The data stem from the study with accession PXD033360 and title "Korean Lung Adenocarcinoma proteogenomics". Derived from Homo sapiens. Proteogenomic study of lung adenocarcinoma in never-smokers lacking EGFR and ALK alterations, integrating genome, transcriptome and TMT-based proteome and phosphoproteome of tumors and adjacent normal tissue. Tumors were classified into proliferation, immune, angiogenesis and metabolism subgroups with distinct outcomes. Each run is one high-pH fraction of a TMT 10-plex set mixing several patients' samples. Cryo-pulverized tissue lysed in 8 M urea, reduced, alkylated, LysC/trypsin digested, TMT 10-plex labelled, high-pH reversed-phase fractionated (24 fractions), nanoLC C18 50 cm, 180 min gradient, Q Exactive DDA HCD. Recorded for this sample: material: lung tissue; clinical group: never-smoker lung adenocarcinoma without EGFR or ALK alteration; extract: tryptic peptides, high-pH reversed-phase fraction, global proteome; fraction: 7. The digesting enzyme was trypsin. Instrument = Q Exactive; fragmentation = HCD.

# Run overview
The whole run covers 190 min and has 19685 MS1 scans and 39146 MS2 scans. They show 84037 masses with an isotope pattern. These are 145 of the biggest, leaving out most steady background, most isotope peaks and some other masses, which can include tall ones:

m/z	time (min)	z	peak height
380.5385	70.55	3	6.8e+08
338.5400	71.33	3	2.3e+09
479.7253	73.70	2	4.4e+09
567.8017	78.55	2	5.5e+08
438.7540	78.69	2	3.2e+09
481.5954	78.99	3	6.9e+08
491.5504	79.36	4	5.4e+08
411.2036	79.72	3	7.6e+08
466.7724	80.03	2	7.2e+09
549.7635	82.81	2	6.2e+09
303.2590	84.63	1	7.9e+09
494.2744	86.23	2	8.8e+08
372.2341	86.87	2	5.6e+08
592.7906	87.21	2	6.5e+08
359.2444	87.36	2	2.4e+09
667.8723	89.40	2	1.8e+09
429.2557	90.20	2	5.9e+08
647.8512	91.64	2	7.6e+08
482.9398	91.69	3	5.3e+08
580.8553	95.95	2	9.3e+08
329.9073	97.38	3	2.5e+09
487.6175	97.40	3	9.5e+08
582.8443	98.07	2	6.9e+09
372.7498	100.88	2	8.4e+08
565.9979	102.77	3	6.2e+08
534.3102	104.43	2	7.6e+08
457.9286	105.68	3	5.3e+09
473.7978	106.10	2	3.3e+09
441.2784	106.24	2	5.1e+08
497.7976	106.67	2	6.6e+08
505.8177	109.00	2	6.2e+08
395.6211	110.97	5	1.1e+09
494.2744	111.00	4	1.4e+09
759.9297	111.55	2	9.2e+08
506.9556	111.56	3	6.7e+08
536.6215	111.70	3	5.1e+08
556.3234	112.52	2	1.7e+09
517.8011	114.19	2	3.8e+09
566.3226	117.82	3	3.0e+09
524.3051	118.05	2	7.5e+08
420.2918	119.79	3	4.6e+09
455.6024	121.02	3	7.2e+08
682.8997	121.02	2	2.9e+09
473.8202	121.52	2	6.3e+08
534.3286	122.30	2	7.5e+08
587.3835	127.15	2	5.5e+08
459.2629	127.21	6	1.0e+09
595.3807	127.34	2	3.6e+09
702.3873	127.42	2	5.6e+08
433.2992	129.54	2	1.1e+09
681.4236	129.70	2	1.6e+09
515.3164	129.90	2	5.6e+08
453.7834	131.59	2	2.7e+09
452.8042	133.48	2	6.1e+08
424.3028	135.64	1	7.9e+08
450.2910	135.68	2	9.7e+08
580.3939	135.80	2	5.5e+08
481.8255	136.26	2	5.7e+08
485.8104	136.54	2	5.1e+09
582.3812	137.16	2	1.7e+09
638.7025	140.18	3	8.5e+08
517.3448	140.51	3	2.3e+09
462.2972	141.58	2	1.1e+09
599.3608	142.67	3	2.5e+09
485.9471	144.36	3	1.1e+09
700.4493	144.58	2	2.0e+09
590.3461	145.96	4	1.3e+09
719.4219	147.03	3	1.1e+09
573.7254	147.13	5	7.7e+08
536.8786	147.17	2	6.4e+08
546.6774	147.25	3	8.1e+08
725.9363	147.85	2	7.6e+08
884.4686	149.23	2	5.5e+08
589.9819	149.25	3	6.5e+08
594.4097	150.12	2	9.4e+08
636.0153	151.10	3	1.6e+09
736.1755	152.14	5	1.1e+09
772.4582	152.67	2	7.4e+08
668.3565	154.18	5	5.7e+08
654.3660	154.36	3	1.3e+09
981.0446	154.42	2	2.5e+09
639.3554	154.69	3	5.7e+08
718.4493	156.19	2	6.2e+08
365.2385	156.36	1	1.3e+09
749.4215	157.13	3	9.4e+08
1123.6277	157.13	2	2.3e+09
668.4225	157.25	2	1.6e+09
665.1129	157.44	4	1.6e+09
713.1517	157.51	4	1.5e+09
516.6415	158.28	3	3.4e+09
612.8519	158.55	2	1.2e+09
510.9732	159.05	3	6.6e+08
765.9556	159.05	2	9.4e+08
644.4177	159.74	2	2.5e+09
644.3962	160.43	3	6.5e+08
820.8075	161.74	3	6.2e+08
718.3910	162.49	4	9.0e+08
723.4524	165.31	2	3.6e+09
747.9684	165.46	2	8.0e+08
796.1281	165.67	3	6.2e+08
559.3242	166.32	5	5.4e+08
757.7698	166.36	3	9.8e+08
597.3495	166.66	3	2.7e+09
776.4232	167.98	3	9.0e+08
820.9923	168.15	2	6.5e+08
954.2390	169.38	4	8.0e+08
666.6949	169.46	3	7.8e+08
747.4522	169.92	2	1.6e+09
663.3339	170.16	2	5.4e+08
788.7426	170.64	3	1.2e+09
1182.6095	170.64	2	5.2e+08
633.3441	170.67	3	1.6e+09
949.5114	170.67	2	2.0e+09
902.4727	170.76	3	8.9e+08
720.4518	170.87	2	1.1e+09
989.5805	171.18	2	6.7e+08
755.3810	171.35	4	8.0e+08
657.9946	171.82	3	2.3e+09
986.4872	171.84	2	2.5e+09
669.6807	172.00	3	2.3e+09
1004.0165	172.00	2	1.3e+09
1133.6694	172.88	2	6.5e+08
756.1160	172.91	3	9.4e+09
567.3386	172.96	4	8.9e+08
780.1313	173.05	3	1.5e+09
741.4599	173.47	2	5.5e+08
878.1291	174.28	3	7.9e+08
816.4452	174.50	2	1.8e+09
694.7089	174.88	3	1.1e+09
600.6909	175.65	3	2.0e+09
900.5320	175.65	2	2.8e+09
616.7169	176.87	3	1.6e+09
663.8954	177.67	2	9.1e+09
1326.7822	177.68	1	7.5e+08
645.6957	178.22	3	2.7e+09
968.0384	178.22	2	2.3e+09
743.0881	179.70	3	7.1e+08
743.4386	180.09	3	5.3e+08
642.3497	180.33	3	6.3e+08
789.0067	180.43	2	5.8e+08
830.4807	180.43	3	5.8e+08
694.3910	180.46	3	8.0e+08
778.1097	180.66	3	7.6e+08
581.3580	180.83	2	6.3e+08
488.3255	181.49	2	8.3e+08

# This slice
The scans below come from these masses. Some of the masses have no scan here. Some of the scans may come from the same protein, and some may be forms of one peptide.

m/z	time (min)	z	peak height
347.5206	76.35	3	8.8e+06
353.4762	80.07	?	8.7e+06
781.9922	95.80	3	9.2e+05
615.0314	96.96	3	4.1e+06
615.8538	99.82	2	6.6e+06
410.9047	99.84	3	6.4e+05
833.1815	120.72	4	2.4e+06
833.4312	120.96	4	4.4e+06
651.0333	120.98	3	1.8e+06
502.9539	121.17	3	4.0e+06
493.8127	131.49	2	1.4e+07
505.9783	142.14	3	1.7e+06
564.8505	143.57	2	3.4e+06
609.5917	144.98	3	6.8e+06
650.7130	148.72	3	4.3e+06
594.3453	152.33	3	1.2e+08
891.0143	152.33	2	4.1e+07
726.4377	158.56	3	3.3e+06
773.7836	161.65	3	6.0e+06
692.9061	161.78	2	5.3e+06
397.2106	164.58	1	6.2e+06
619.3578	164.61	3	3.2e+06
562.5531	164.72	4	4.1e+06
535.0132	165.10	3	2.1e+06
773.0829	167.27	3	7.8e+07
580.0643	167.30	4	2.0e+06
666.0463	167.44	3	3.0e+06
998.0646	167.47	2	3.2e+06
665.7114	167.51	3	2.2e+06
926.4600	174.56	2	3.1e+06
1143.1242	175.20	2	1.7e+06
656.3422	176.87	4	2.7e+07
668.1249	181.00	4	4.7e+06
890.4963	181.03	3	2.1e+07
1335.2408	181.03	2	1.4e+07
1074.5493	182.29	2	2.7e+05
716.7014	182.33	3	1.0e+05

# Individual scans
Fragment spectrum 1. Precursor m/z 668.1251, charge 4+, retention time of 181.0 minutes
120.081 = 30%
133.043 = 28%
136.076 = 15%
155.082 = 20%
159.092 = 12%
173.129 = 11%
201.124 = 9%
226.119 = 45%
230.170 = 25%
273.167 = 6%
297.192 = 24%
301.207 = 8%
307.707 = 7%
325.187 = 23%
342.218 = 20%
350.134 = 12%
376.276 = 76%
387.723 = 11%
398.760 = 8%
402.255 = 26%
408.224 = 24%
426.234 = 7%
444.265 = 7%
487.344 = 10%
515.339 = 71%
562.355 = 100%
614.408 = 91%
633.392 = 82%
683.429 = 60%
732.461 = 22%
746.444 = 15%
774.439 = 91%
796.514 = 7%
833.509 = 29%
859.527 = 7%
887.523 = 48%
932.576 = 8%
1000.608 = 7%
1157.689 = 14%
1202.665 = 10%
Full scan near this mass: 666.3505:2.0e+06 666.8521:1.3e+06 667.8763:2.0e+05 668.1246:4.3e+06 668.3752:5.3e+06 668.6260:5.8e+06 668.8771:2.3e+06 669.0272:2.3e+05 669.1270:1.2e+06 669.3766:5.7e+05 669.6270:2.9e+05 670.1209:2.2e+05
Peak identities: imm. F at 120.081, imm. C(cam) at 133.043, imm. Y at 136.076, PG internal at 155.082, imm. W at 159.092, IS-CO internal at 173.129, IS internal at 201.124, PGA internal at 226.119, tag ion at 230.170, y2-NH3++ at 273.167, b1+ at 301.207, PGAV internal at 325.187, SDF internal at 350.134, y1+ at 376.276, b2+ at 402.255, PGAVT internal at 426.234, a3+ at 487.344, b3+ at 515.339, y2+ at 562.355, b4+ at 614.408, y3+ at 633.392, y4+ at 732.461, a5+ at 746.444, b5+ at 774.439, y5+ at 833.509, a6+ at 859.527, b6+ at 887.523, y6+ at 932.576, b7+ at 1000.608, y9+ at 1157.689, b9+ at 1202.665
Top hit: (+229.16)-ATLVC(+57.02)LISDFYPGAVTVAWK(+229.16) - 99%

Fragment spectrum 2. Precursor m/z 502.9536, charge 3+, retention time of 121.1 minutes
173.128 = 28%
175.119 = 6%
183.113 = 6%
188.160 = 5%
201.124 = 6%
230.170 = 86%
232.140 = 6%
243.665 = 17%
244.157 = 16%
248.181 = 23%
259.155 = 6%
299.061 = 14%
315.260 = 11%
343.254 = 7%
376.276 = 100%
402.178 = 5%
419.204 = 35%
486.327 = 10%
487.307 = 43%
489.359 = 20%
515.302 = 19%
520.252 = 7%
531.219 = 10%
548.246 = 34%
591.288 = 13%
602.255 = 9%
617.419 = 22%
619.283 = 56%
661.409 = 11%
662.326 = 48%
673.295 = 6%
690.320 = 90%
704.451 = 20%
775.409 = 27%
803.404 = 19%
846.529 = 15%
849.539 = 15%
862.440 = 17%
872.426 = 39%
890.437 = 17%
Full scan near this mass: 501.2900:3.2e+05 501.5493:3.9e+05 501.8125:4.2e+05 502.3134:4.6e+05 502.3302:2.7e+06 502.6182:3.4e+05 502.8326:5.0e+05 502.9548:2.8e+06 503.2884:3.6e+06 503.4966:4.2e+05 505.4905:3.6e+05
Peak identities: LS-CO internal at 173.128, LS-H2O internal at 183.113, LS internal at 201.124, tag ion at 230.170, y2-NH3++ at 244.157, y1+ at 376.276, b3-NH3+ at 402.178, b3+ at 419.204, y2-H2O+ at 486.327, y2-NH3+ at 487.307, a4+ at 520.252, b4-NH3+ at 531.219, b4+ at 548.246, a5+ at 591.288, b5-NH3+ at 602.255, y3+ at 617.419, b5+ at 619.283, a6+ at 662.326, b6-NH3+ at 673.295, b6+ at 690.320, y4+ at 704.451, a7+ at 775.409, b7+ at 803.404, a8+ at 862.440, b8-H2O+ at 872.426, b8+ at 890.437
Top hit: RFDEAALSIQK(+229.16) - 99%

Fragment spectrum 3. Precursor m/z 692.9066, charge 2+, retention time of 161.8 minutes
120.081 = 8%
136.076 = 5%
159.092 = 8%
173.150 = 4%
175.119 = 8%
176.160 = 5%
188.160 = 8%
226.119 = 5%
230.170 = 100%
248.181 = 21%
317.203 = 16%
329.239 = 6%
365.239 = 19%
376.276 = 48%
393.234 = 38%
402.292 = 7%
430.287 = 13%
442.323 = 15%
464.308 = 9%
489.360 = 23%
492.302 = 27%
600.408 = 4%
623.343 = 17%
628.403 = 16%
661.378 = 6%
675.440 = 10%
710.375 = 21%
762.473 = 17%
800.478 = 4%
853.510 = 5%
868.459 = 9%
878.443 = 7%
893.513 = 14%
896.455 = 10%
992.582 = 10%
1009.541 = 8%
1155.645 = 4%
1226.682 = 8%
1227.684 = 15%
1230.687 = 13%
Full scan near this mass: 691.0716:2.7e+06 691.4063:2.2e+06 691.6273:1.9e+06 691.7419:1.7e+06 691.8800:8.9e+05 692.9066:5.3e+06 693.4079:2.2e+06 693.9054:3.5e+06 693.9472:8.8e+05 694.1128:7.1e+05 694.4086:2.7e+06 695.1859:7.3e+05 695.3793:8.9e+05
Peak identities: imm. Y at 136.076, imm. W at 159.092, tag ion at 230.170, a1+ at 365.239, y1+ at 376.276, b1+ at 393.234, a2+ at 464.308, y2+ at 489.360, b2+ at 492.302, b3+ at 623.343, y3+ at 675.440, b4+ at 710.375, y4+ at 762.473, a5+ at 868.459, b5-H2O+ at 878.443, y5+ at 893.513, b5+ at 896.455, y6+ at 992.582, b6+ at 1009.541
Top hit: (+229.16)-YVMSWIK(+229.16) - 99%

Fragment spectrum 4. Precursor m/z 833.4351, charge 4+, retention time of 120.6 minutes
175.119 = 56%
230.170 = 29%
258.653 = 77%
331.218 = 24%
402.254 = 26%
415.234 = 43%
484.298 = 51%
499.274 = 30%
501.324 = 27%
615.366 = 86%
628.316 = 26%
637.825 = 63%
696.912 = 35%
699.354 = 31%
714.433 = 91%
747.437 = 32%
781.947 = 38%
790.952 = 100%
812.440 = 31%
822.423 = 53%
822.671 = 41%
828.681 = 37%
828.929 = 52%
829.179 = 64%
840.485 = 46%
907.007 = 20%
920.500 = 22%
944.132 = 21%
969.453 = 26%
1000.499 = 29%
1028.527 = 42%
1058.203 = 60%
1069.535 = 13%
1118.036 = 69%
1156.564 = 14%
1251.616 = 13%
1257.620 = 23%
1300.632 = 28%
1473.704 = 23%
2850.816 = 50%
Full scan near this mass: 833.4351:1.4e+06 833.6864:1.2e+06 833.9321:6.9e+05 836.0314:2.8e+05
Peak identities: y1+ at 175.119, tag ion at 230.170, y4++ at 258.653, b1+ at 331.218, b2+ at 402.254, y7++ at 415.234, b7++ at 484.298, y4-NH3+ at 499.274, b3+ at 501.324, b4+ at 615.366, y5-NH3+ at 628.316, y11++ at 637.825, b11++ at 696.912, y6-NH3+ at 699.354, b5+ at 714.433, b12++ at 747.437, b13-H2O++ at 781.947, b13++ at 790.952, y7-NH3+ at 812.440, precursor-H2O++++ at 828.681, precursor-NH3++++ at 828.929, precursor-NH3++++ M+1 at 829.179, b14++ at 840.485, b15++ at 920.500, y17++ at 969.453, y27+++ at 1000.499, y9-NH3+ at 1069.535, y20++ at 1118.036, y10-NH3+ at 1156.564, y11-NH3+ at 1257.620, y13-NH3+ at 1473.704
Top hit: (+229.16)-TAVNVPRQPTVTSVC(+57.02)SETSQELAEGQRR picked at isotope +1 - 99%

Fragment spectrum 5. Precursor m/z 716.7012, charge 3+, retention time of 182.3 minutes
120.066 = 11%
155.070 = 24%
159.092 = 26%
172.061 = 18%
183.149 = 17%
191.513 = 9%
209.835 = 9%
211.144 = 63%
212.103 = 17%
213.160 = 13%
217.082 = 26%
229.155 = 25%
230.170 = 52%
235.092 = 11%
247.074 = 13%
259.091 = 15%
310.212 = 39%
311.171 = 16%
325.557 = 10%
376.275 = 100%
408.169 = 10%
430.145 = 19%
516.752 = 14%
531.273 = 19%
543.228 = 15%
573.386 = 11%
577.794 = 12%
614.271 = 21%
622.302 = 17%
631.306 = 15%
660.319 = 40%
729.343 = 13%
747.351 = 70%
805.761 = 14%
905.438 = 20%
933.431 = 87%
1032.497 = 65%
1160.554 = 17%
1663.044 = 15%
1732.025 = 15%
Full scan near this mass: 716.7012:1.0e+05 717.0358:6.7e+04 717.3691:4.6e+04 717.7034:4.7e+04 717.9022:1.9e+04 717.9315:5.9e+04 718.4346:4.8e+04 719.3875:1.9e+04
Peak identities: y1+ at 120.066, imm. W at 159.092, y2-H2O+ at 217.082, tag ion at 230.170, y2+ at 235.092, VLP internal at 310.212, b2+ at 531.273, b3+ at 660.319, b4-H2O+ at 729.343, b4+ at 747.351, a5+ at 905.438, b5+ at 933.431, b6+ at 1032.497, b7+ at 1160.554
Top hit: (+229.16)-WDESWVQTVLPLVMDT - 99%

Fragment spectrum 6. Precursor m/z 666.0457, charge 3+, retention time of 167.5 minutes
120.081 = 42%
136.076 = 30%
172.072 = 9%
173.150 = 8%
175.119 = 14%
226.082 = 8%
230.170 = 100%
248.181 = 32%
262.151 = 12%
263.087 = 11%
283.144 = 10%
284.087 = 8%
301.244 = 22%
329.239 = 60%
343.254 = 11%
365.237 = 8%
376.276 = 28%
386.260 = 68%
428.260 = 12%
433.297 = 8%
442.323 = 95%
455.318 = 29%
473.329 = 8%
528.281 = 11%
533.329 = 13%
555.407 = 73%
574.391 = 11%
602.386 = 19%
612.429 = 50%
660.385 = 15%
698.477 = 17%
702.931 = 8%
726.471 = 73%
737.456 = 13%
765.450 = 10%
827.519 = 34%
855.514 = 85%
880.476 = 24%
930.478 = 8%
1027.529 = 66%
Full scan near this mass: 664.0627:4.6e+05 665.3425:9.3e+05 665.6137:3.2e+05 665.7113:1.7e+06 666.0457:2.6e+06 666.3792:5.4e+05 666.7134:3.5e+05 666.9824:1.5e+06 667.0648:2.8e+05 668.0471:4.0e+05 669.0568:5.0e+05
Peak identities: imm. F at 120.081, imm. Y at 136.076, GN internal at 172.072, tag ion at 230.170, y2+ at 263.087, a1+ at 301.244, b1+ at 329.239, b2+ at 442.323, PK(+229.16) internal at 455.318, b3+ at 555.407, PK(+229.16)F internal at 602.386, b4+ at 612.429, a5+ at 698.477, b5+ at 726.471, PK(+229.16)FY internal at 765.450, a6+ at 827.519, b6+ at 855.514, PK(+229.16)FYD internal at 880.476, y5+ at 930.478, y6+ at 1027.529
Top hit: (+229.16)-VILGNELPK(+229.16)FYDE picked at isotope +1 - 99%

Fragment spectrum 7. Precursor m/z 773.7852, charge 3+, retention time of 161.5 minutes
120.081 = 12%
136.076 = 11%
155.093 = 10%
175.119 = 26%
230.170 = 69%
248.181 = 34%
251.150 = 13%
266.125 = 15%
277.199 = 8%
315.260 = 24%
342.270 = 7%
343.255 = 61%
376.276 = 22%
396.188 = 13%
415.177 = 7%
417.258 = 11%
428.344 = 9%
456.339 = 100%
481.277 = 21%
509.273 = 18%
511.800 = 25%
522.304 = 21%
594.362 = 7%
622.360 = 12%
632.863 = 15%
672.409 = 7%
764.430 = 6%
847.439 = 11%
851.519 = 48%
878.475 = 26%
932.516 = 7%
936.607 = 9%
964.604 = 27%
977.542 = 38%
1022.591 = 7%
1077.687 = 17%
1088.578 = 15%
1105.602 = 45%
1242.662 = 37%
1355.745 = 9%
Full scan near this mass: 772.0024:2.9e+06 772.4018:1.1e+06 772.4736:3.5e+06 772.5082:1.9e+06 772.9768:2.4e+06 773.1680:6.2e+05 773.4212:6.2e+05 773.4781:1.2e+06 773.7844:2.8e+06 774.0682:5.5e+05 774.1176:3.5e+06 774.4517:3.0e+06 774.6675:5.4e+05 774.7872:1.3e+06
Peak identities: imm. Y at 136.076, y1+ at 175.119, tag ion at 230.170, IH internal at 251.150, HQ internal at 266.125, a1+ at 315.260, b1+ at 343.255, PPGSG internal at 396.188, a2+ at 428.344, b2+ at 456.339, PPGSGI internal at 509.273, y4+ at 522.304, y6+ at 764.430, b7+ at 851.519, y7+ at 878.475, y17++ at 932.516, a8+ at 936.607, b8+ at 964.604, y8+ at 977.542, b9+ at 1077.687, y9-NH3+ at 1088.578, y9+ at 1105.602, y10+ at 1242.662, y11+ at 1355.745
Top hit: (+229.16)-IIPPGSGIIHQVNLEYLAR - 99%

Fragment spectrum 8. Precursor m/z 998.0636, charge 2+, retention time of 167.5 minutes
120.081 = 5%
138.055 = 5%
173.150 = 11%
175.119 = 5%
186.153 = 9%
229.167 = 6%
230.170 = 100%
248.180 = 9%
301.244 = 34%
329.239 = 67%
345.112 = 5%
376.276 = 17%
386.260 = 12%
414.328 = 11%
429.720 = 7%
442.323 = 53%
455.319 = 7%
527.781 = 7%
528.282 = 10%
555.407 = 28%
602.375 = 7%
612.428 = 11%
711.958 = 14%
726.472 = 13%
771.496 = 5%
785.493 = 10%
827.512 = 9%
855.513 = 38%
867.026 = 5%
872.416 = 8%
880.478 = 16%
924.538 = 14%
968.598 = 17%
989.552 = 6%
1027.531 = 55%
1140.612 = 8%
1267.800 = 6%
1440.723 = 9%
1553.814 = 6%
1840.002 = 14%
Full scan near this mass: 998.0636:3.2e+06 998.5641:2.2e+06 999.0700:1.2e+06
Peak identities: imm. F at 120.081, tag ion at 230.170, a1+ at 301.244, b1+ at 329.239, a2+ at 414.328, b2+ at 442.323, PK(+229.16) internal at 455.319, b3+ at 555.407, b4+ at 612.428, b9++ at 711.958, b5+ at 726.472, b10++ at 785.493, b6+ at 855.513, b11++ at 867.026, PK(+229.16)FYD internal at 880.478, b12++ at 924.538, b7+ at 968.598, precursor-NH3++ at 989.552, y6+ at 1027.531, y7+ at 1140.612, y10+ at 1440.723, y11+ at 1553.814
Top hit: (+229.16)-VILGNELPK(+229.16)FYDE - 99%

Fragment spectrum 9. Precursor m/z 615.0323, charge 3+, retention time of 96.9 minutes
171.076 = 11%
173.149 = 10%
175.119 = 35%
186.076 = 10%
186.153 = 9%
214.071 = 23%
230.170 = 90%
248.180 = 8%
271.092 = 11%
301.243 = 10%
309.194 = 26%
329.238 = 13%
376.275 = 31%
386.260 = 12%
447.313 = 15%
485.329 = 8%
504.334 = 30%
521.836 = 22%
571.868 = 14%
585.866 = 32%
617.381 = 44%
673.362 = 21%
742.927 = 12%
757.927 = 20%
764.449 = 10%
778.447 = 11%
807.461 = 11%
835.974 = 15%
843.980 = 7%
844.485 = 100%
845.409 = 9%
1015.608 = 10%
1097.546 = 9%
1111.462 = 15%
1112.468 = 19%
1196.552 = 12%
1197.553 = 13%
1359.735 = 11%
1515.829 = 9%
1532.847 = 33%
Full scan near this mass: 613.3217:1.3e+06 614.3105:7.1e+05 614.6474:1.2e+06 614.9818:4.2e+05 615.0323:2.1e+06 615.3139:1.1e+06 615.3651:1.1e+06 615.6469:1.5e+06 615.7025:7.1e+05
Peak identities: y1+ at 175.119, tag ion at 230.170, a1+ at 301.243, b1+ at 329.238, b2+ at 386.260, b3+ at 485.329, b6++ at 521.836, b7++ at 585.866, y6+ at 673.362, b10++ at 742.927, y12++ at 757.927, b11++ at 778.447
Top hit: (+229.16)-VGVEAK(+229.16)QP(+15.99)NSAIR - 70%

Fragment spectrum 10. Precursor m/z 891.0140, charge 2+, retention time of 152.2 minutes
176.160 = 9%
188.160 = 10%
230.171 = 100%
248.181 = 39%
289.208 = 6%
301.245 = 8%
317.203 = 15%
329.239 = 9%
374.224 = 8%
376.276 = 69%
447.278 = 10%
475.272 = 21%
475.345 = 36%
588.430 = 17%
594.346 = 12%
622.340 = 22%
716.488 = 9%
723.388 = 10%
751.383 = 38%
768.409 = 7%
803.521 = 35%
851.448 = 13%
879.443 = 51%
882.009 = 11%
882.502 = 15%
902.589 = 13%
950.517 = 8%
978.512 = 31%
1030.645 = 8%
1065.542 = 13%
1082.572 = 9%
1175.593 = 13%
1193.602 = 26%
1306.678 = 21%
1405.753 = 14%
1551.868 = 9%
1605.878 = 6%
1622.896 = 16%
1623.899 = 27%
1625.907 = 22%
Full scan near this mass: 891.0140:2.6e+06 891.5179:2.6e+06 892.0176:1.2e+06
Peak identities: tag ion at 230.171, a1+ at 289.208, b1+ at 317.203, b2+ at 374.224, y1+ at 376.276, a3+ at 447.278, b3+ at 475.272, y2+ at 475.345, y3+ at 588.430, a4+ at 594.346, b4+ at 622.340, y4+ at 716.488, a5+ at 723.388, b5+ at 751.383, y5+ at 803.521, a6+ at 851.448, b6+ at 879.443, precursor-H2O++ at 882.009, precursor-NH3++ at 882.502, y6+ at 902.589, a7+ at 950.517, b7+ at 978.512, y7+ at 1030.645, b8+ at 1065.542, b9-H2O+ at 1175.593, b9+ at 1193.602, b10+ at 1306.678, b11+ at 1405.753
Top hit: (+229.16)-SGTFEQVSQLVK(+229.16) - 99%

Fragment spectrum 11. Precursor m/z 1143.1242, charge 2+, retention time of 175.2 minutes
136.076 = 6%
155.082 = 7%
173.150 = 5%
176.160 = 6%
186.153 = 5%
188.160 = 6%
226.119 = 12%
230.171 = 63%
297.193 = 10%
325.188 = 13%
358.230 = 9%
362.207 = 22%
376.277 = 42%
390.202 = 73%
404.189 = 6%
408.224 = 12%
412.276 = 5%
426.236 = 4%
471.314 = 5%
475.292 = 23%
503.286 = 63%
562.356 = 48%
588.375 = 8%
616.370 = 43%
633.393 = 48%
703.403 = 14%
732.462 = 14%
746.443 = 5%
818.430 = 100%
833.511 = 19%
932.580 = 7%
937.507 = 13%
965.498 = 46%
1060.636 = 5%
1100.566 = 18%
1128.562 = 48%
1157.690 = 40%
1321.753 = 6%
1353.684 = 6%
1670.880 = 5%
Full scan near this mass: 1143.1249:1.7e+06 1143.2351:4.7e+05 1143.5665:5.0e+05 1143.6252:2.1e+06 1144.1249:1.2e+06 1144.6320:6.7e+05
Relative to scan 1, the neutral mass is about 384.24 Da lighter. Recurring here: scan 1's y1+, y2+, y3+, y4+, y5+, y6+ and y9+. Moved by the same mass: scan 1's b5+ to 390.202 (b1+ here), b6+ to 503.286 (b2+ here), b7+ to 616.370 (b3+ here), b9+ to 818.430 (b5+ here).
Peak identities: imm. Y at 136.076, PG internal at 155.082, PGA internal at 226.119, tag ion at 230.171, PGAV internal at 325.188, a1+ at 362.207, y1+ at 376.277, b1+ at 390.202, PGAVT internal at 426.236, a2+ at 475.292, b2+ at 503.286, y2+ at 562.356, a3+ at 588.375, b3+ at 616.370, y3+ at 633.393, b4+ at 703.403, y4+ at 732.462, b5+ at 818.430, y5+ at 833.511, y6+ at 932.580, a6+ at 937.507, b6+ at 965.498, y8+ at 1060.636, a7+ at 1100.566, b7+ at 1128.562, y9+ at 1157.690, b10+ at 1353.684
Top hit: (+229.16)-C(+57.02)LISDFYPGAVTVAWK(+229.16) - 99%

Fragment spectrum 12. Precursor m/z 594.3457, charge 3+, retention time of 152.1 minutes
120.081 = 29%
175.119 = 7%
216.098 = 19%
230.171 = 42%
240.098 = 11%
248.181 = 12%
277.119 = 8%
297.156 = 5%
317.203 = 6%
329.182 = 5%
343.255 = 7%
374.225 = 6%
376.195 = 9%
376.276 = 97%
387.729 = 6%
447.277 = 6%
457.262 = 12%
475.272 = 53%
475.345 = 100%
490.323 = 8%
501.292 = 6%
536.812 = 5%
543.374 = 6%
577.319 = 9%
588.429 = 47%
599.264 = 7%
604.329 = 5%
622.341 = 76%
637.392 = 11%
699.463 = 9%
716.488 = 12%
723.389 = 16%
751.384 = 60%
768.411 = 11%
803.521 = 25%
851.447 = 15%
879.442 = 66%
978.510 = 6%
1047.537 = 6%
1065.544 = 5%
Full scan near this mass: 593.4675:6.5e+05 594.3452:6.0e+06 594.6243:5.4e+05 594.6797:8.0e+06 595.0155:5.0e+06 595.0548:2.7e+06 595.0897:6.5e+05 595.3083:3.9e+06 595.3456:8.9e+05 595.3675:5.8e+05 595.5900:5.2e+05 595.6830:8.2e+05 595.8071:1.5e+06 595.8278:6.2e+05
The same neutral mass as scan 10, at another charge and at about the same time. The peaks in common include scan 10's b6+, b7+, b8+, y1+, y2+, y3+, y4+ and y5+.
Peak identities: imm. F at 120.081, SQ internal at 216.098, tag ion at 230.171, FE internal at 277.119, b1+ at 317.203, SQL internal at 329.182, b2+ at 374.225, y1+ at 376.276, a3+ at 447.277, b3-H2O+ at 457.262, b3+ at 475.272, y2+ at 475.345, y3+ at 588.429, b4-H2O+ at 604.329, b4+ at 622.341, y4-NH3+ at 699.463, y4+ at 716.488, a5+ at 723.389, b5+ at 751.384, y5+ at 803.521, a6+ at 851.447, b6+ at 879.442, b7+ at 978.510, b8-H2O+ at 1047.537, b8+ at 1065.544
Top hit: (+229.16)-SGTFEQVSQLVK(+229.16) - 99%

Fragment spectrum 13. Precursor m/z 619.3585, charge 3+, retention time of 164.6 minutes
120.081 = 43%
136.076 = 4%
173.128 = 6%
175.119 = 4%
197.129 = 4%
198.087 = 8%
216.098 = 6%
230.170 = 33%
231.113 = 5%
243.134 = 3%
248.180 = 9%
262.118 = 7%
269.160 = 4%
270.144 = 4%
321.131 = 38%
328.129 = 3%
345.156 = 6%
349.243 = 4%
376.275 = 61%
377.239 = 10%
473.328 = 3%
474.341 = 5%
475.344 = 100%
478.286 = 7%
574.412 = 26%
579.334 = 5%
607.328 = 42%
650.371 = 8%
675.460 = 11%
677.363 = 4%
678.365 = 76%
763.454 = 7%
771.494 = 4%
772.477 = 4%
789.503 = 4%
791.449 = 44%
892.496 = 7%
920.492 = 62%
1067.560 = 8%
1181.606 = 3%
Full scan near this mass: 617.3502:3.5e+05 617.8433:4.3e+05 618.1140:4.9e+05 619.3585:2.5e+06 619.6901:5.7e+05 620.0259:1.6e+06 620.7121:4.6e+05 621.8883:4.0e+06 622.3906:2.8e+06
Peak identities: imm. F at 120.081, NT-H2O internal at 198.087, NT internal at 216.098, tag ion at 230.170, LE internal at 243.134, FN internal at 262.118, a1+ at 349.243, y1+ at 376.275, b1+ at 377.239, y2+ at 475.344, b2+ at 478.286, y3+ at 574.412, a3+ at 579.334, b3+ at 607.328, a4+ at 650.371, y4+ at 675.460, b4+ at 678.365, a5+ at 763.454, y5-H2O+ at 771.494, y5-NH3+ at 772.477, y5+ at 789.503, b5+ at 791.449, a6+ at 892.496, b6+ at 920.492, b7+ at 1067.560, b8+ at 1181.606
Top hit: (+229.16)-FTEALEFNTVVK(+229.16) - 99%

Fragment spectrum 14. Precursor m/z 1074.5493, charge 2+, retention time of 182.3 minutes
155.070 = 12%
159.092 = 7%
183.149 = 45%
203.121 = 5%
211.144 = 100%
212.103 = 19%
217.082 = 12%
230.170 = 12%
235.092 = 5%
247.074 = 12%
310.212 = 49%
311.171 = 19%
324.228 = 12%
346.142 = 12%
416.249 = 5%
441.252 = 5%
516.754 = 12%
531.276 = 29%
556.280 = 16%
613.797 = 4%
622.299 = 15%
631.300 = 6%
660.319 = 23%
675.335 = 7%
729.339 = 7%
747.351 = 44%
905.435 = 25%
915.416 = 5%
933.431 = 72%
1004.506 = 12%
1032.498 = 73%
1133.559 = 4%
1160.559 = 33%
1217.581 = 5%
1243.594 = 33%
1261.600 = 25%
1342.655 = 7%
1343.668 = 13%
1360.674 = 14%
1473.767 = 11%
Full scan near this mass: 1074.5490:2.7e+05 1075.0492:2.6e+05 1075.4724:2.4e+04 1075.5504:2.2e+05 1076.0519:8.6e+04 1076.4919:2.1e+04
The same neutral mass as scan 5, in a different charge state and at about the same time. Shared peaks include scan 5's b2+, b3+, b4+, b5+, b6+, b7+ and y2+.
Peak identities: imm. W at 159.092, LP-CO internal at 183.149, LP internal at 211.144, y2-H2O+ at 217.082, tag ion at 230.170, y2+ at 235.092, MD internal at 247.074, VLP internal at 310.212, LPL internal at 324.228, VMD internal at 346.142, b1+ at 416.249, PLVM internal at 441.252, b2+ at 531.276, PLVMD internal at 556.280, b3+ at 660.319, y6+ at 675.335, b4-H2O+ at 729.339, b4+ at 747.351, a5+ at 905.435, b5-H2O+ at 915.416, b5+ at 933.431, a6+ at 1004.506, b6+ at 1032.498, b7+ at 1160.559, b8-H2O+ at 1243.594, b8+ at 1261.600, b9-H2O+ at 1342.655, b9+ at 1360.674, b10+ at 1473.767
Top hit: (+229.16)-WDESWVQTVLPLVMDT - 99%

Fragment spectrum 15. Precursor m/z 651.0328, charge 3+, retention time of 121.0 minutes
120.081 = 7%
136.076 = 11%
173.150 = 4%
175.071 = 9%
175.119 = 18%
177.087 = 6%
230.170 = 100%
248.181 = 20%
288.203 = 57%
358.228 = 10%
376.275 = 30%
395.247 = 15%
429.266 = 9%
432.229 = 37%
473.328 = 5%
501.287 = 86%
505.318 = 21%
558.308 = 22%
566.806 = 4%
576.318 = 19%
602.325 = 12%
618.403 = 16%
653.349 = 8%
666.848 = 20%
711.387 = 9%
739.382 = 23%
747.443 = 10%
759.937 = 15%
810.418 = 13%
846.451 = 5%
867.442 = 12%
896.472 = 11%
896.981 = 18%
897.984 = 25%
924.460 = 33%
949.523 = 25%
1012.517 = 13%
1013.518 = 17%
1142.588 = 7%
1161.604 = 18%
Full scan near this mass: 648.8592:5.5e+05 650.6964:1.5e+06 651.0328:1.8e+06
Peak identities: tag ion at 230.170, y1+ at 376.275, b3++ at 395.247, b2+ at 432.229, b5++ at 501.287, y2+ at 505.318, b6++ at 566.806, b7++ at 602.325, y3+ at 618.403, b8++ at 666.848, y4+ at 747.443, y9++ at 759.937, y6+ at 949.523, y8+ at 1161.604
Top hit: (+229.16)-SDK(+229.16)PDMAEIEK(+229.16) picked at isotope +1 - 99%

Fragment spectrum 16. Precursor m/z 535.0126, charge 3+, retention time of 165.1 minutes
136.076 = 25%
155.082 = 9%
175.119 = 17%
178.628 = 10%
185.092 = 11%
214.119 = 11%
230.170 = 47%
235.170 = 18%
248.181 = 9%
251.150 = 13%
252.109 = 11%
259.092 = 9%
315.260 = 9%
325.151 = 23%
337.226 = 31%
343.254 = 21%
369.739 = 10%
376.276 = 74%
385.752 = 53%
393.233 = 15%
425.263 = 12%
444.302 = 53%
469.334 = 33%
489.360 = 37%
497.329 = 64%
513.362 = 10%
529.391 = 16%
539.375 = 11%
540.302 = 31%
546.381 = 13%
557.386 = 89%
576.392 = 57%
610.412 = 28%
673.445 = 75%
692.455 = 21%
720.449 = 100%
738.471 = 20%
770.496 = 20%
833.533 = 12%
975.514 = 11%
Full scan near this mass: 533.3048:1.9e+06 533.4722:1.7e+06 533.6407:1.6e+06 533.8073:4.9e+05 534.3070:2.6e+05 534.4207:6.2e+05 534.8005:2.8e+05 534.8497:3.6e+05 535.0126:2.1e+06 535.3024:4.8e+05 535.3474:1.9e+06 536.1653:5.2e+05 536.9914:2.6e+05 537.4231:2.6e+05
Peak identities: imm. Y at 136.076, PS internal at 185.092, tag ion at 230.170, a1+ at 315.260, y4++ at 337.226, b1+ at 343.254, y1+ at 376.276, y5++ at 385.752, b2+ at 444.302, y2+ at 489.360, a3+ at 529.391, b3-H2O+ at 539.375, b3+ at 557.386, y3+ at 576.392, y4+ at 673.445, a4+ at 692.455, b4+ at 720.449, y5+ at 770.496, b5+ at 833.533
Top hit: (+229.16)-LTIYIPPSIK(+229.16) - 99%

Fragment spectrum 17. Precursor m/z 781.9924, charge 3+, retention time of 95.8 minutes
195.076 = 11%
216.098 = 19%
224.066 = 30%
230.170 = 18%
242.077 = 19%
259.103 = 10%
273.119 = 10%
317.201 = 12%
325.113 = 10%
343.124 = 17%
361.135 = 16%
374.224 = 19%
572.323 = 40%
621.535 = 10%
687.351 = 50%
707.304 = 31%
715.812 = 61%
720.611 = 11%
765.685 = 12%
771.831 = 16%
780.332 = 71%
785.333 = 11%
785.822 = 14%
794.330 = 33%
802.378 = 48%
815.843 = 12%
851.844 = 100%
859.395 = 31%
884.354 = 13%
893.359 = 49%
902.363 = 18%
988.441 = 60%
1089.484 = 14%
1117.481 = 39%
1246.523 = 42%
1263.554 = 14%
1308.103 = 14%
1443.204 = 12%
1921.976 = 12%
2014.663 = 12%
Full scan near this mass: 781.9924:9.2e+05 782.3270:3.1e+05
Peak identities: tag ion at 230.170, y3-H2O+ at 259.103, TNG internal at 273.119, b1+ at 317.201, y4-NH3+ at 361.135, b2+ at 374.224, b4+ at 572.323, b5+ at 687.351, b6+ at 802.378, b7+ at 859.395, b8+ at 988.441, a9+ at 1089.484, b9+ at 1117.481, b10+ at 1246.523
Top hit: (+229.16)-SGPTDDGEEEM(+15.99)EEDTVTNGS - 90%

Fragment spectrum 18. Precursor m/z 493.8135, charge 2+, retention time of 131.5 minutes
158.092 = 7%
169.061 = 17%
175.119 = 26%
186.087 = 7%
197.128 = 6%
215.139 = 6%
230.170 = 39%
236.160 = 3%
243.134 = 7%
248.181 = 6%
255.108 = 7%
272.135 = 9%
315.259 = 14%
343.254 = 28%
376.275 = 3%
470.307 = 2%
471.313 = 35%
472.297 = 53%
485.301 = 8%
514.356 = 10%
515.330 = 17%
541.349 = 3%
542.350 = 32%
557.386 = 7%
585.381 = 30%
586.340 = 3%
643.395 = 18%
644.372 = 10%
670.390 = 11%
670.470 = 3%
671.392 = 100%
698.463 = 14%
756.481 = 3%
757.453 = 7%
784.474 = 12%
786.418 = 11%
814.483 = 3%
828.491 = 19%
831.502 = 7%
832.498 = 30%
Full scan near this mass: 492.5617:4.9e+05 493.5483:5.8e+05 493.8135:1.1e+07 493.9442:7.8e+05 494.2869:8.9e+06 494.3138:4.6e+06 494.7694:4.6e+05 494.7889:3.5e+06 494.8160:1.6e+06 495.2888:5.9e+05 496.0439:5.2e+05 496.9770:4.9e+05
Peak identities: y1-NH3+ at 158.092, y1+ at 175.119, tag ion at 230.170, a1+ at 315.259, b1+ at 343.254, b2+ at 472.297, precursor-NH3++ at 485.301, y5+ at 515.330, a3+ at 557.386, b3+ at 585.381, y6+ at 644.372
Top hit: (+229.16)-LELGLGR - 75%; (+229.16)-LELLGGR - 10%
The peaks leave doubt about the order of one residue pair.

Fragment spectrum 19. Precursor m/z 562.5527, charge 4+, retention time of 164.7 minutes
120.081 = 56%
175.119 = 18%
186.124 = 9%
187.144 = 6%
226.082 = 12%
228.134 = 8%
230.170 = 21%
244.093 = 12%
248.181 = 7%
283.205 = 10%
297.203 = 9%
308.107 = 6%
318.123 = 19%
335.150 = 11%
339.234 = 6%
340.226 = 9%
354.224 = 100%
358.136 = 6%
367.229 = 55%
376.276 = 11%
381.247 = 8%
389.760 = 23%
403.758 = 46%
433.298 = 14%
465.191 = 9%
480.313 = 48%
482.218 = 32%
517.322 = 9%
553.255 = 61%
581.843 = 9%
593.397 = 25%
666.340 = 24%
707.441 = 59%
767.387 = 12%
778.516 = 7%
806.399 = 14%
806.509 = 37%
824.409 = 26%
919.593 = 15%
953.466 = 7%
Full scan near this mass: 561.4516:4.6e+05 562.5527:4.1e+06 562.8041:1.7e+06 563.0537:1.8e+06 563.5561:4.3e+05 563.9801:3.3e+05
Peak identities: imm. F at 120.081, y1+ at 175.119, NE-H2O internal at 226.082, LN internal at 228.134, tag ion at 230.170, NE internal at 244.093, b3++ at 297.203, FC(+57.02) internal at 308.107, y2-NH3+ at 318.123, y2+ at 335.150, a1+ at 339.234, b4++ at 354.224, NEN internal at 358.136, b1+ at 367.229, b5++ at 403.758, y3-NH3+ at 465.191, b2+ at 480.313, y3+ at 482.218, b7++ at 517.322, y4+ at 553.255, b8++ at 581.843, b3+ at 593.397, y5+ at 666.340, b4+ at 707.441, y6+ at 767.387, a5+ at 778.516, y7-H2O+ at 806.399, b5+ at 806.509, y7+ at 824.409, b6+ at 919.593, y8-H2O+ at 953.466
Top hit: (+229.16)-HLLNVINENFGTLAFC(+57.02)R - 99%

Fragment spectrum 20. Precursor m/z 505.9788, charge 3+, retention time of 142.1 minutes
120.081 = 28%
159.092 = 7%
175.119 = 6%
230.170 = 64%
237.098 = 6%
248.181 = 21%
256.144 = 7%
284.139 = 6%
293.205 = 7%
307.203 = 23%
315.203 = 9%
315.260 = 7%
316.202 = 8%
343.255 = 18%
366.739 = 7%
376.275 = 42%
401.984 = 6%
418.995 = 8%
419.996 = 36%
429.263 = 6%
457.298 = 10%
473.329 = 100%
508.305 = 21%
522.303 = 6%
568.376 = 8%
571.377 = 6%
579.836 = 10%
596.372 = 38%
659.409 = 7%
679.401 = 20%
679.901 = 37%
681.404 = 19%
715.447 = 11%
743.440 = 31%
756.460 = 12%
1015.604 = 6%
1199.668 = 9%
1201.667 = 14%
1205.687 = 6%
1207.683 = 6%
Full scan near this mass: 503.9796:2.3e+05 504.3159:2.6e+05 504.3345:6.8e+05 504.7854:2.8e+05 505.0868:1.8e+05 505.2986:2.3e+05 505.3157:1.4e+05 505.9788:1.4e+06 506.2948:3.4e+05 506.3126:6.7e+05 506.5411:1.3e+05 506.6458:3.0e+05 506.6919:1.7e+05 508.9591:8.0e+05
Peak identities: imm. F at 120.081, imm. W at 159.092, tag ion at 230.170, PW-CO internal at 256.144, PW internal at 284.139, b3++ at 307.203, a1+ at 315.260, b1+ at 343.255, y1+ at 376.275, b5++ at 429.263, b2+ at 457.298, y2+ at 473.329, b6++ at 522.303, b3-NH3+ at 596.372, y3+ at 659.409, b4-NH3+ at 743.440, y4+ at 756.460
Top hit: (+229.16)-INRFPWPK(+229.16) - 99%

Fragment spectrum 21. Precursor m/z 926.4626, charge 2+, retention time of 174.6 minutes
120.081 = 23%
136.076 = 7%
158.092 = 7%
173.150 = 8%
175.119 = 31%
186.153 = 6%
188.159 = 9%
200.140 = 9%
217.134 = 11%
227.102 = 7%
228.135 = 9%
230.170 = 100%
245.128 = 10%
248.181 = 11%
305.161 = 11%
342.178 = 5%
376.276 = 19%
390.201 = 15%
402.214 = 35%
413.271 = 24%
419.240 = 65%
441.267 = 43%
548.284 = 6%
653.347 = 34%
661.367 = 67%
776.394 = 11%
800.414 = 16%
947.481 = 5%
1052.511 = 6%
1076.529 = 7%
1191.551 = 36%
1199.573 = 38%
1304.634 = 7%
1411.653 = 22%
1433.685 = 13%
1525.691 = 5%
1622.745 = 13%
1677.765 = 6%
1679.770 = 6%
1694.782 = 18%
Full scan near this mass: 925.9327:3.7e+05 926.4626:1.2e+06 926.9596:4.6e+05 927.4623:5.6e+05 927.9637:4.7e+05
Peak identities: imm. F at 120.081, y1-NH3+ at 158.092, y1+ at 175.119, PF-CO internal at 217.134, EP internal at 227.102, tag ion at 230.170, PF internal at 245.128, y2-NH3+ at 305.161, y3-NH3+ at 402.214, a2+ at 413.271, y3+ at 419.240, b2+ at 441.267, y4+ at 548.284, b4+ at 653.347, y5+ at 661.367, y6+ at 776.394, b5+ at 800.414, b6+ at 947.481, y8+ at 1052.511, b7+ at 1076.529, b8+ at 1191.551, y9+ at 1199.573, b9+ at 1304.634, y11+ at 1411.653, b10+ at 1433.685, y12+ at 1525.691
Top hit: (+229.16)-PNPDFFEDLEPFR - 99%

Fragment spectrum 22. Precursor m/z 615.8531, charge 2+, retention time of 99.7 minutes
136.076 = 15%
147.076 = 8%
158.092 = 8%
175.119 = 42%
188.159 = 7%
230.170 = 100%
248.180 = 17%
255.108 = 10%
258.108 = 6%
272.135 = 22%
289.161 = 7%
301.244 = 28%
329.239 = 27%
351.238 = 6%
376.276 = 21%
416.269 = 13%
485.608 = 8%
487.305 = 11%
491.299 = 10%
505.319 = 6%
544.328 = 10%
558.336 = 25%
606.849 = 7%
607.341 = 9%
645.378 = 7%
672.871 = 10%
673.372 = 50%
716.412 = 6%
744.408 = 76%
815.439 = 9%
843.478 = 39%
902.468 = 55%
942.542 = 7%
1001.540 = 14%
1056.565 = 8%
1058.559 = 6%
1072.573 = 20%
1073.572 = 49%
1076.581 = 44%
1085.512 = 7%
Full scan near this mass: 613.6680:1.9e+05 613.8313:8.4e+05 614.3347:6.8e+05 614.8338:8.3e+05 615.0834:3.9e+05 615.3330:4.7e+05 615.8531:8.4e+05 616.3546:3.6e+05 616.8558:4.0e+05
Peak identities: y1-NH3+ at 158.092, y1+ at 175.119, tag ion at 230.170, AGE internal at 258.108, y2-NH3+ at 272.135, y2+ at 289.161, a1+ at 301.244, b1+ at 329.239, b2+ at 416.269, b3+ at 487.305, b4+ at 544.328, y5+ at 558.336, precursor-H2O++ at 606.849, precursor-NH3++ at 607.341, a5+ at 645.378, b5+ at 673.372, a6+ at 716.412, b6+ at 744.408, y8+ at 815.439, b7+ at 843.478, y9+ at 902.468, b8+ at 942.542
Top hit: (+229.16)-VSAGEAVVNR - 99%

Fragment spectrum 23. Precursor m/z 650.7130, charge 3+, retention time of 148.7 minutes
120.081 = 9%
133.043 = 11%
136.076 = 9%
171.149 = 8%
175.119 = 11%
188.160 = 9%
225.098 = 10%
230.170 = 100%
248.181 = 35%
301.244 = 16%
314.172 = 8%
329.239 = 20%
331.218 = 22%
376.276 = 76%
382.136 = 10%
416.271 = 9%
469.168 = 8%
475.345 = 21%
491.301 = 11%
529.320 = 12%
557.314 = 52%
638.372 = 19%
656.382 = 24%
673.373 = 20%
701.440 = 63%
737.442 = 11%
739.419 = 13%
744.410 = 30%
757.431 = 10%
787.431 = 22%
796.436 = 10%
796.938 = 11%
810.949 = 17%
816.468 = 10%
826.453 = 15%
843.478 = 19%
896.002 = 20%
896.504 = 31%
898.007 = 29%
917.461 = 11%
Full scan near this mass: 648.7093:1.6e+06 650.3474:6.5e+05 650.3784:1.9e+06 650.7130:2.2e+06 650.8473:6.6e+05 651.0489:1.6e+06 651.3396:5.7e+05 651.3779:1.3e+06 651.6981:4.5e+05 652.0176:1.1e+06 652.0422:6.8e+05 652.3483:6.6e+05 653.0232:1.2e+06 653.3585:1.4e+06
Peak identities: imm. F at 120.081, tag ion at 230.170, a1+ at 301.244, b1+ at 329.239, y1+ at 376.276, b2+ at 416.271, y2+ at 491.301, y3+ at 638.372, b11++ at 656.382, b5+ at 673.373, y4+ at 737.442, b6+ at 744.410, b13++ at 787.431, y13++ at 810.949, b7+ at 843.478
Top hit: (+229.16)-VSAGEAVVNRVFDK(+229.16) picked at isotope +1 - 99%

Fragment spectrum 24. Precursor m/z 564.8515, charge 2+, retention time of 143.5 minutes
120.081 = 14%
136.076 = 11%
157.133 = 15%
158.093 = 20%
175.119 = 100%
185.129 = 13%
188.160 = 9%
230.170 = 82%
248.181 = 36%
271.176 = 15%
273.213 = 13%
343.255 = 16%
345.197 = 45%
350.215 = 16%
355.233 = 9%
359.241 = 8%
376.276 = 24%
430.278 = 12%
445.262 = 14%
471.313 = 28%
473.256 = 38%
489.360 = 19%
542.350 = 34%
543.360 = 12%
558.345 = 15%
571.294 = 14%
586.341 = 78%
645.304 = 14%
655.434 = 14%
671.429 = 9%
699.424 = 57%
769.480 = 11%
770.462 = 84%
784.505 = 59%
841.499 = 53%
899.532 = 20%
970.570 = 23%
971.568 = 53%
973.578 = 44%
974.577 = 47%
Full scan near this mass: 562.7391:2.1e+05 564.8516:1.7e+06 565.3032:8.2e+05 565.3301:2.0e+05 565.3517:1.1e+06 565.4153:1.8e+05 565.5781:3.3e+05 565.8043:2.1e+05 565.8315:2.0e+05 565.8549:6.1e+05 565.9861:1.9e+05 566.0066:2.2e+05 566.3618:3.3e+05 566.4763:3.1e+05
Peak identities: LA-CO internal at 157.133, y1-NH3+ at 158.093, y1+ at 175.119, LA internal at 185.129, tag ion at 230.170, y2-NH3+ at 271.176, b1+ at 345.197, QLL internal at 355.233, y3+ at 359.241, y4+ at 430.278, a2+ at 445.262, b2+ at 473.256, y5+ at 543.360, a3+ at 558.345, b3+ at 586.341, a4+ at 671.429, b4+ at 699.424, b5+ at 770.462, y7+ at 784.505, b6+ at 841.499
Top hit: (+229.16)-DQLLAAIR - 99%

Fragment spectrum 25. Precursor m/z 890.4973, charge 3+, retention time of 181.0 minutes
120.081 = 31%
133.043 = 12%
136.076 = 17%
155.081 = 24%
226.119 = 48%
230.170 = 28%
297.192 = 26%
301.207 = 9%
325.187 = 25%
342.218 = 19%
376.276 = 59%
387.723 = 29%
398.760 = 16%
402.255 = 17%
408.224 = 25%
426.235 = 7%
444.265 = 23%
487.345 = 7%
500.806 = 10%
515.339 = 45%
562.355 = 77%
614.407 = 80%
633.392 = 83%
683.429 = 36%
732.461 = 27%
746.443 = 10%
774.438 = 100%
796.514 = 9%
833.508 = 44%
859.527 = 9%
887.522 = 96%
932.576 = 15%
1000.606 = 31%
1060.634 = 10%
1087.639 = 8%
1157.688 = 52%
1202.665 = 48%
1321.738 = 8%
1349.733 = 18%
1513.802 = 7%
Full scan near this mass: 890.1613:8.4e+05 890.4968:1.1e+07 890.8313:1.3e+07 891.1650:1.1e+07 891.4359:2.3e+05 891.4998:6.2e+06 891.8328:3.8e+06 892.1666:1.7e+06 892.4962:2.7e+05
Same neutral mass as scan 1, in a different charge state and at about the same time. The peaks in common include scan 1's b9+, y1+, y2+, y3+, y4+, y5+, y6+ and y9+.
Peak identities: imm. F at 120.081, imm. C(cam) at 133.043, imm. Y at 136.076, PG internal at 155.081, PGA internal at 226.119, tag ion at 230.170, b1+ at 301.207, PGAV internal at 325.187, y1+ at 376.276, b2+ at 402.255, PGAVT internal at 426.235, a3+ at 487.345, b3+ at 515.339, y2+ at 562.355, b4+ at 614.407, y3+ at 633.392, y4+ at 732.461, a5+ at 746.443, b5+ at 774.438, y5+ at 833.508, a6+ at 859.527, b6+ at 887.522, y6+ at 932.576, b7+ at 1000.606, y8+ at 1060.634, b8+ at 1087.639, y9+ at 1157.688, b9+ at 1202.665, a10+ at 1321.738, b10+ at 1349.733
Top hit: (+229.16)-ATLVC(+57.02)LISDFYPGAVTVAWK(+229.16) - 99%

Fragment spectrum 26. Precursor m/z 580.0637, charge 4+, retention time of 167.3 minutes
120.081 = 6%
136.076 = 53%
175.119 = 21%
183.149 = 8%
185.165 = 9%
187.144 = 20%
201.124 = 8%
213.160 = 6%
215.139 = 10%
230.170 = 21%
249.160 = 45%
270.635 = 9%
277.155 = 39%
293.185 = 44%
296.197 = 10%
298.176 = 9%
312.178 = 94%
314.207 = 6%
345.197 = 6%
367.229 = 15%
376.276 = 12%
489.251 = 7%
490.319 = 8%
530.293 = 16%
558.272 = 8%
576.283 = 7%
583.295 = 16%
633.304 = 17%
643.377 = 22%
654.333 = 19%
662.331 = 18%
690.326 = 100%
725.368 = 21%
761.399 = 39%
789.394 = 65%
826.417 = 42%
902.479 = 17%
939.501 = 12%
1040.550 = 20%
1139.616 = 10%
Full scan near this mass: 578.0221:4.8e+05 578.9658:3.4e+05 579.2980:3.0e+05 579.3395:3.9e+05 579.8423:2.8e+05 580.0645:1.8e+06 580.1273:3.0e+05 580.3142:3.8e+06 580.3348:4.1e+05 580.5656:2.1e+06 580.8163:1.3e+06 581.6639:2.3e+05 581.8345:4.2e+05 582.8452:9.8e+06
Peak identities: imm. Y at 136.076, y1+ at 175.119, VI-CO internal at 185.165, TI-CO internal at 187.144, VT internal at 201.124, VI internal at 213.160, TI internal at 215.139, tag ion at 230.170, IY-CO internal at 249.160, IY internal at 277.155, LVT-H2O internal at 296.197, y2+ at 312.178, LVT internal at 314.207, b1+ at 345.197, b3+ at 489.251, b4-H2O+ at 558.272, b4+ at 576.283, y5+ at 583.295, b5+ at 633.304, y6+ at 654.333, a6+ at 662.331, b6+ at 690.326, y7+ at 725.368, a7+ at 761.399, b7+ at 789.394, y8+ at 826.417, b8+ at 902.479, y9+ at 939.501, y10+ at 1040.550, y11+ at 1139.616
Top hit: (+229.16)-DGSSGGVIYLVTITAAGVDHR - 99%

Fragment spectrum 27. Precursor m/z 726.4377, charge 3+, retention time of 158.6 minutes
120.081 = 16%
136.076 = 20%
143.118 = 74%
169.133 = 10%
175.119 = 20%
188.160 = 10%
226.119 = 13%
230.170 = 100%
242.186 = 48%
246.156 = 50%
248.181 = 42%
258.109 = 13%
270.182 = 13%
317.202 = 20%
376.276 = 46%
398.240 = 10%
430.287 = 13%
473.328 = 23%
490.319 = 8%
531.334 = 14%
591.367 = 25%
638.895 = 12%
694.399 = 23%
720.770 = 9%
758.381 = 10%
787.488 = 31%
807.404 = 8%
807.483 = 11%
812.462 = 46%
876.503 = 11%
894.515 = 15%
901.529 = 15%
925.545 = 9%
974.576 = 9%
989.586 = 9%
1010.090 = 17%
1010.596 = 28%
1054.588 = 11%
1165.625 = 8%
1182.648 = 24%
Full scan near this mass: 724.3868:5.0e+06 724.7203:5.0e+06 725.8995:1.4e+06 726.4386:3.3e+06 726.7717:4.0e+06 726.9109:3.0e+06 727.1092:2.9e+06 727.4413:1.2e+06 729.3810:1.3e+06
Peak identities: imm. Y at 136.076, tag ion at 230.170, b1+ at 317.202, y1+ at 376.276, b2+ at 430.287, y2+ at 490.319, b3+ at 531.334, y3+ at 591.367, b9++ at 638.895, b4+ at 694.399, precursor-NH3+++ at 720.770, y5+ at 787.488, b5+ at 807.483, b6-H2O+ at 876.503, b6+ at 894.515, y6+ at 901.529, b7-H2O+ at 989.586
Top hit: (+229.16)-SLTYLSILRNPVTNK(+229.16) - 99%

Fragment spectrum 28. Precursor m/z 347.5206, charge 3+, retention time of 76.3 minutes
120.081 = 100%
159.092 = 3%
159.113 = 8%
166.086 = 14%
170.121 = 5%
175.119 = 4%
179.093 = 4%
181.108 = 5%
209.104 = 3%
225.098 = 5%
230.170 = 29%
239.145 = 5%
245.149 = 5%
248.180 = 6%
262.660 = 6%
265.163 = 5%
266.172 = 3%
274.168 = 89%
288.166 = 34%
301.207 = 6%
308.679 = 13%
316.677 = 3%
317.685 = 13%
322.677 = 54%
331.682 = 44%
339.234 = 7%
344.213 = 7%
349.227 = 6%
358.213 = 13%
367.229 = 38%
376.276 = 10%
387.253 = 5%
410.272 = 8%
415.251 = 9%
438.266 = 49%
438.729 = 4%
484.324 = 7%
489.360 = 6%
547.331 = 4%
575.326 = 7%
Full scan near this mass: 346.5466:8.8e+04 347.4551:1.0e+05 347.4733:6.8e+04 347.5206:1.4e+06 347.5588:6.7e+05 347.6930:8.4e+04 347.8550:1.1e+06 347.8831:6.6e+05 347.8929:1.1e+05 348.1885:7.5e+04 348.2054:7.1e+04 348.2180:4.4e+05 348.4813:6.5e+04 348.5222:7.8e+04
Peak identities: imm. F at 120.081, y1+ at 166.086, AH-CO internal at 181.108, AH internal at 209.104, HS internal at 225.098, tag ion at 230.170, b3++ at 288.166, b4-H2O++ at 322.677, b4++ at 331.682, a1+ at 339.234, b1+ at 367.229, a2+ at 410.272, b2+ at 438.266, a3+ at 547.331, b3+ at 575.326
Top hit: (+229.16)-HAHSVNF - 90%

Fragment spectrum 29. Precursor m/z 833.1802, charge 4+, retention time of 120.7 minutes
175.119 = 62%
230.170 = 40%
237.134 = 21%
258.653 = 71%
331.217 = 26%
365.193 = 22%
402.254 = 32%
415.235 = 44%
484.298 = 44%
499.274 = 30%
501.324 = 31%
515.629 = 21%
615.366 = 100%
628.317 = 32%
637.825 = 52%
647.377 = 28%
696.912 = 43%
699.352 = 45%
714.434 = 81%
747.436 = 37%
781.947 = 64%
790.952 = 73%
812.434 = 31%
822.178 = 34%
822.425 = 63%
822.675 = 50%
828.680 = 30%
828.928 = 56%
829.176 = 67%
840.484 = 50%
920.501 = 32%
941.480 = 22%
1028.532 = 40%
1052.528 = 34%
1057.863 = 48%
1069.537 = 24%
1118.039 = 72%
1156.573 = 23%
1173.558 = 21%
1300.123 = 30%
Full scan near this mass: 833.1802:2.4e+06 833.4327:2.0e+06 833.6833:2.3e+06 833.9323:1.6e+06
Peak identities: y1+ at 175.119, tag ion at 230.170, y4++ at 258.653, b1+ at 331.217, b2+ at 402.254, y7++ at 415.235, b7++ at 484.298, y4-NH3+ at 499.274, b3+ at 501.324, b4+ at 615.366, y5-NH3+ at 628.317, y11++ at 637.825, b10++ at 647.377, b11++ at 696.912, y6-NH3+ at 699.352, b5+ at 714.434, b12++ at 747.436, b13-H2O++ at 781.947, b13++ at 790.952, y7-NH3+ at 812.434, precursor-H2O++++ at 828.680, precursor-NH3++++ at 828.928, precursor-NH3++++ M+1 at 829.176, b14++ at 840.484, b15++ at 920.501, y8-NH3+ at 941.480, b17++ at 1028.532, b27+++ at 1052.528, y9-NH3+ at 1069.537, y20++ at 1118.039, y10-NH3+ at 1156.573, y21-NH3++ at 1173.558, y23-NH3++ at 1300.123
Top hit: (+229.16)-TAVNVPRQPTVTSVC(+57.02)SETSQELAEGQRR - 99%

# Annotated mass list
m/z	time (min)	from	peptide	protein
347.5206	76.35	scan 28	(+229.16)-HAHSVNF	PDLIM5
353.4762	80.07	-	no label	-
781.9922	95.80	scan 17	(+229.16)-SGPTDDGEEEM(+15.99)EEDTVTNGS	SNRPA1
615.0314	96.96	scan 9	(+229.16)-VGVEAK(+229.16)QP(+15.99)NSAIR (uncertain)	RPS23, if the peptide is right
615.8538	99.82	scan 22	(+229.16)-VSAGEAVVNR	PSMB9
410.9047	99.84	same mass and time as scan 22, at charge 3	(+229.16)-VSAGEAVVNR	PSMB9
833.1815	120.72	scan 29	(+229.16)-TAVNVPRQPTVTSVC(+57.02)SETSQELAEGQRR	PDLIM5
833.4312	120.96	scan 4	(+229.16)-TAVNVPRQPTVTSVC(+57.02)SETSQELAEGQRR picked at isotope +1	PDLIM5
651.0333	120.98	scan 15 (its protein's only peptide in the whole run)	(+229.16)-SDK(+229.16)PDMAEIEK(+229.16) picked at isotope +1	TMSB4X (rests on one peptide)
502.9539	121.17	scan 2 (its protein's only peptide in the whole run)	RFDEAALSIQK(+229.16)	NAPG (rests on one peptide)
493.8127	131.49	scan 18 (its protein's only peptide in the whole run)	(+229.16)-LELGLGR (uncertain)	PRR12 (or a close relative), if the peptide is right (rests on one peptide)
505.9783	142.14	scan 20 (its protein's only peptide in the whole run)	(+229.16)-INRFPWPK(+229.16)	EPB41 (rests on one peptide)
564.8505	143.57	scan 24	(+229.16)-DQLLAAIR	LMOD1
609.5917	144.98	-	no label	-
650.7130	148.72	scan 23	(+229.16)-VSAGEAVVNRVFDK(+229.16) picked at isotope +1	PSMB9
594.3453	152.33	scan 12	(+229.16)-SGTFEQVSQLVK(+229.16)	GC
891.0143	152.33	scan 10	(+229.16)-SGTFEQVSQLVK(+229.16)	GC
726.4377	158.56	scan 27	(+229.16)-SLTYLSILRNPVTNK(+229.16)	SNRPA1
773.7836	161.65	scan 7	(+229.16)-IIPPGSGIIHQVNLEYLAR	ACO1
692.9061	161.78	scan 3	(+229.16)-YVMSWIK(+229.16)	METAP2
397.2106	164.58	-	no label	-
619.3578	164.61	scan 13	(+229.16)-FTEALEFNTVVK(+229.16)	LMOD1
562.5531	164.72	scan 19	(+229.16)-HLLNVINENFGTLAFC(+57.02)R	METAP2
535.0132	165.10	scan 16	(+229.16)-LTIYIPPSIK(+229.16)	HMCN1
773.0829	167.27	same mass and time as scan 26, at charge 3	(+229.16)-DGSSGGVIYLVTITAAGVDHR	PSMB9
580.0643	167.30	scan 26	(+229.16)-DGSSGGVIYLVTITAAGVDHR	PSMB9
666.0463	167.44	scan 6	(+229.16)-VILGNELPK(+229.16)FYDE picked at isotope +1	PSMB9
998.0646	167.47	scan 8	(+229.16)-VILGNELPK(+229.16)FYDE	PSMB9
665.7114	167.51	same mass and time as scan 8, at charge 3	(+229.16)-VILGNELPK(+229.16)FYDE	PSMB9
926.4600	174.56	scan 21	(+229.16)-PNPDFFEDLEPFR	CANX
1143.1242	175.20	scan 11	(+229.16)-C(+57.02)LISDFYPGAVTVAWK(+229.16)	Immunoglobulin lambda-1 light chain (P0DOX8) (or a close relative)
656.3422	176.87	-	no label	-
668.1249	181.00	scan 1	(+229.16)-ATLVC(+57.02)LISDFYPGAVTVAWK(+229.16)	Immunoglobulin lambda-1 light chain (P0DOX8) (or a close relative)
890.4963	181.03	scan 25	(+229.16)-ATLVC(+57.02)LISDFYPGAVTVAWK(+229.16)	Immunoglobulin lambda-1 light chain (P0DOX8) (or a close relative)
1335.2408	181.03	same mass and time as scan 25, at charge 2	(+229.16)-ATLVC(+57.02)LISDFYPGAVTVAWK(+229.16)	Immunoglobulin lambda-1 light chain (P0DOX8) (or a close relative)
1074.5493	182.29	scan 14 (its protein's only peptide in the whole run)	(+229.16)-WDESWVQTVLPLVMDT	ALG1 (rests on one peptide)
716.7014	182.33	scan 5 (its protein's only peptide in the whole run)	(+229.16)-WDESWVQTVLPLVMDT	ALG1 (rests on one peptide)

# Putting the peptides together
- Scans 1, 11 and 25: 2 peptides of Immunoglobulin lambda-1 light chain (P0DOX8). These scans cover residues 134-153 of its 216 residues. Each could also come from a close relative.
- Scans 3 and 19: 2 peptides of Methionine aminopeptidase 2 (METAP2, P50579). These scans cover residues 182-188 and 401-417 of its 478 residues.
- Scans 4, 28 and 29: 2 peptides of PDZ and LIM domain protein 5 (PDLIM5, Q96HC4). These scans cover residues 199-226 and 590-596 of its 596 residues.
- Scans 6, 8, 22, 23 and 26: 4 peptides of Proteasome subunit beta type-9 (PSMB9, P28065). These scans cover residues 40-53 and 186-219 of its 219 residues.
- Scans 13 and 24: 2 peptides of Leiomodin-1 (LMOD1, P29536). These scans cover residues 351-362 and 576-583 of its 600 residues.
- Scans 17 and 27: 2 peptides of U2 small nuclear ribonucleoprotein A' (SNRPA1, P09661). These scans cover residues 114-128 and 236-255 of its 255 residues.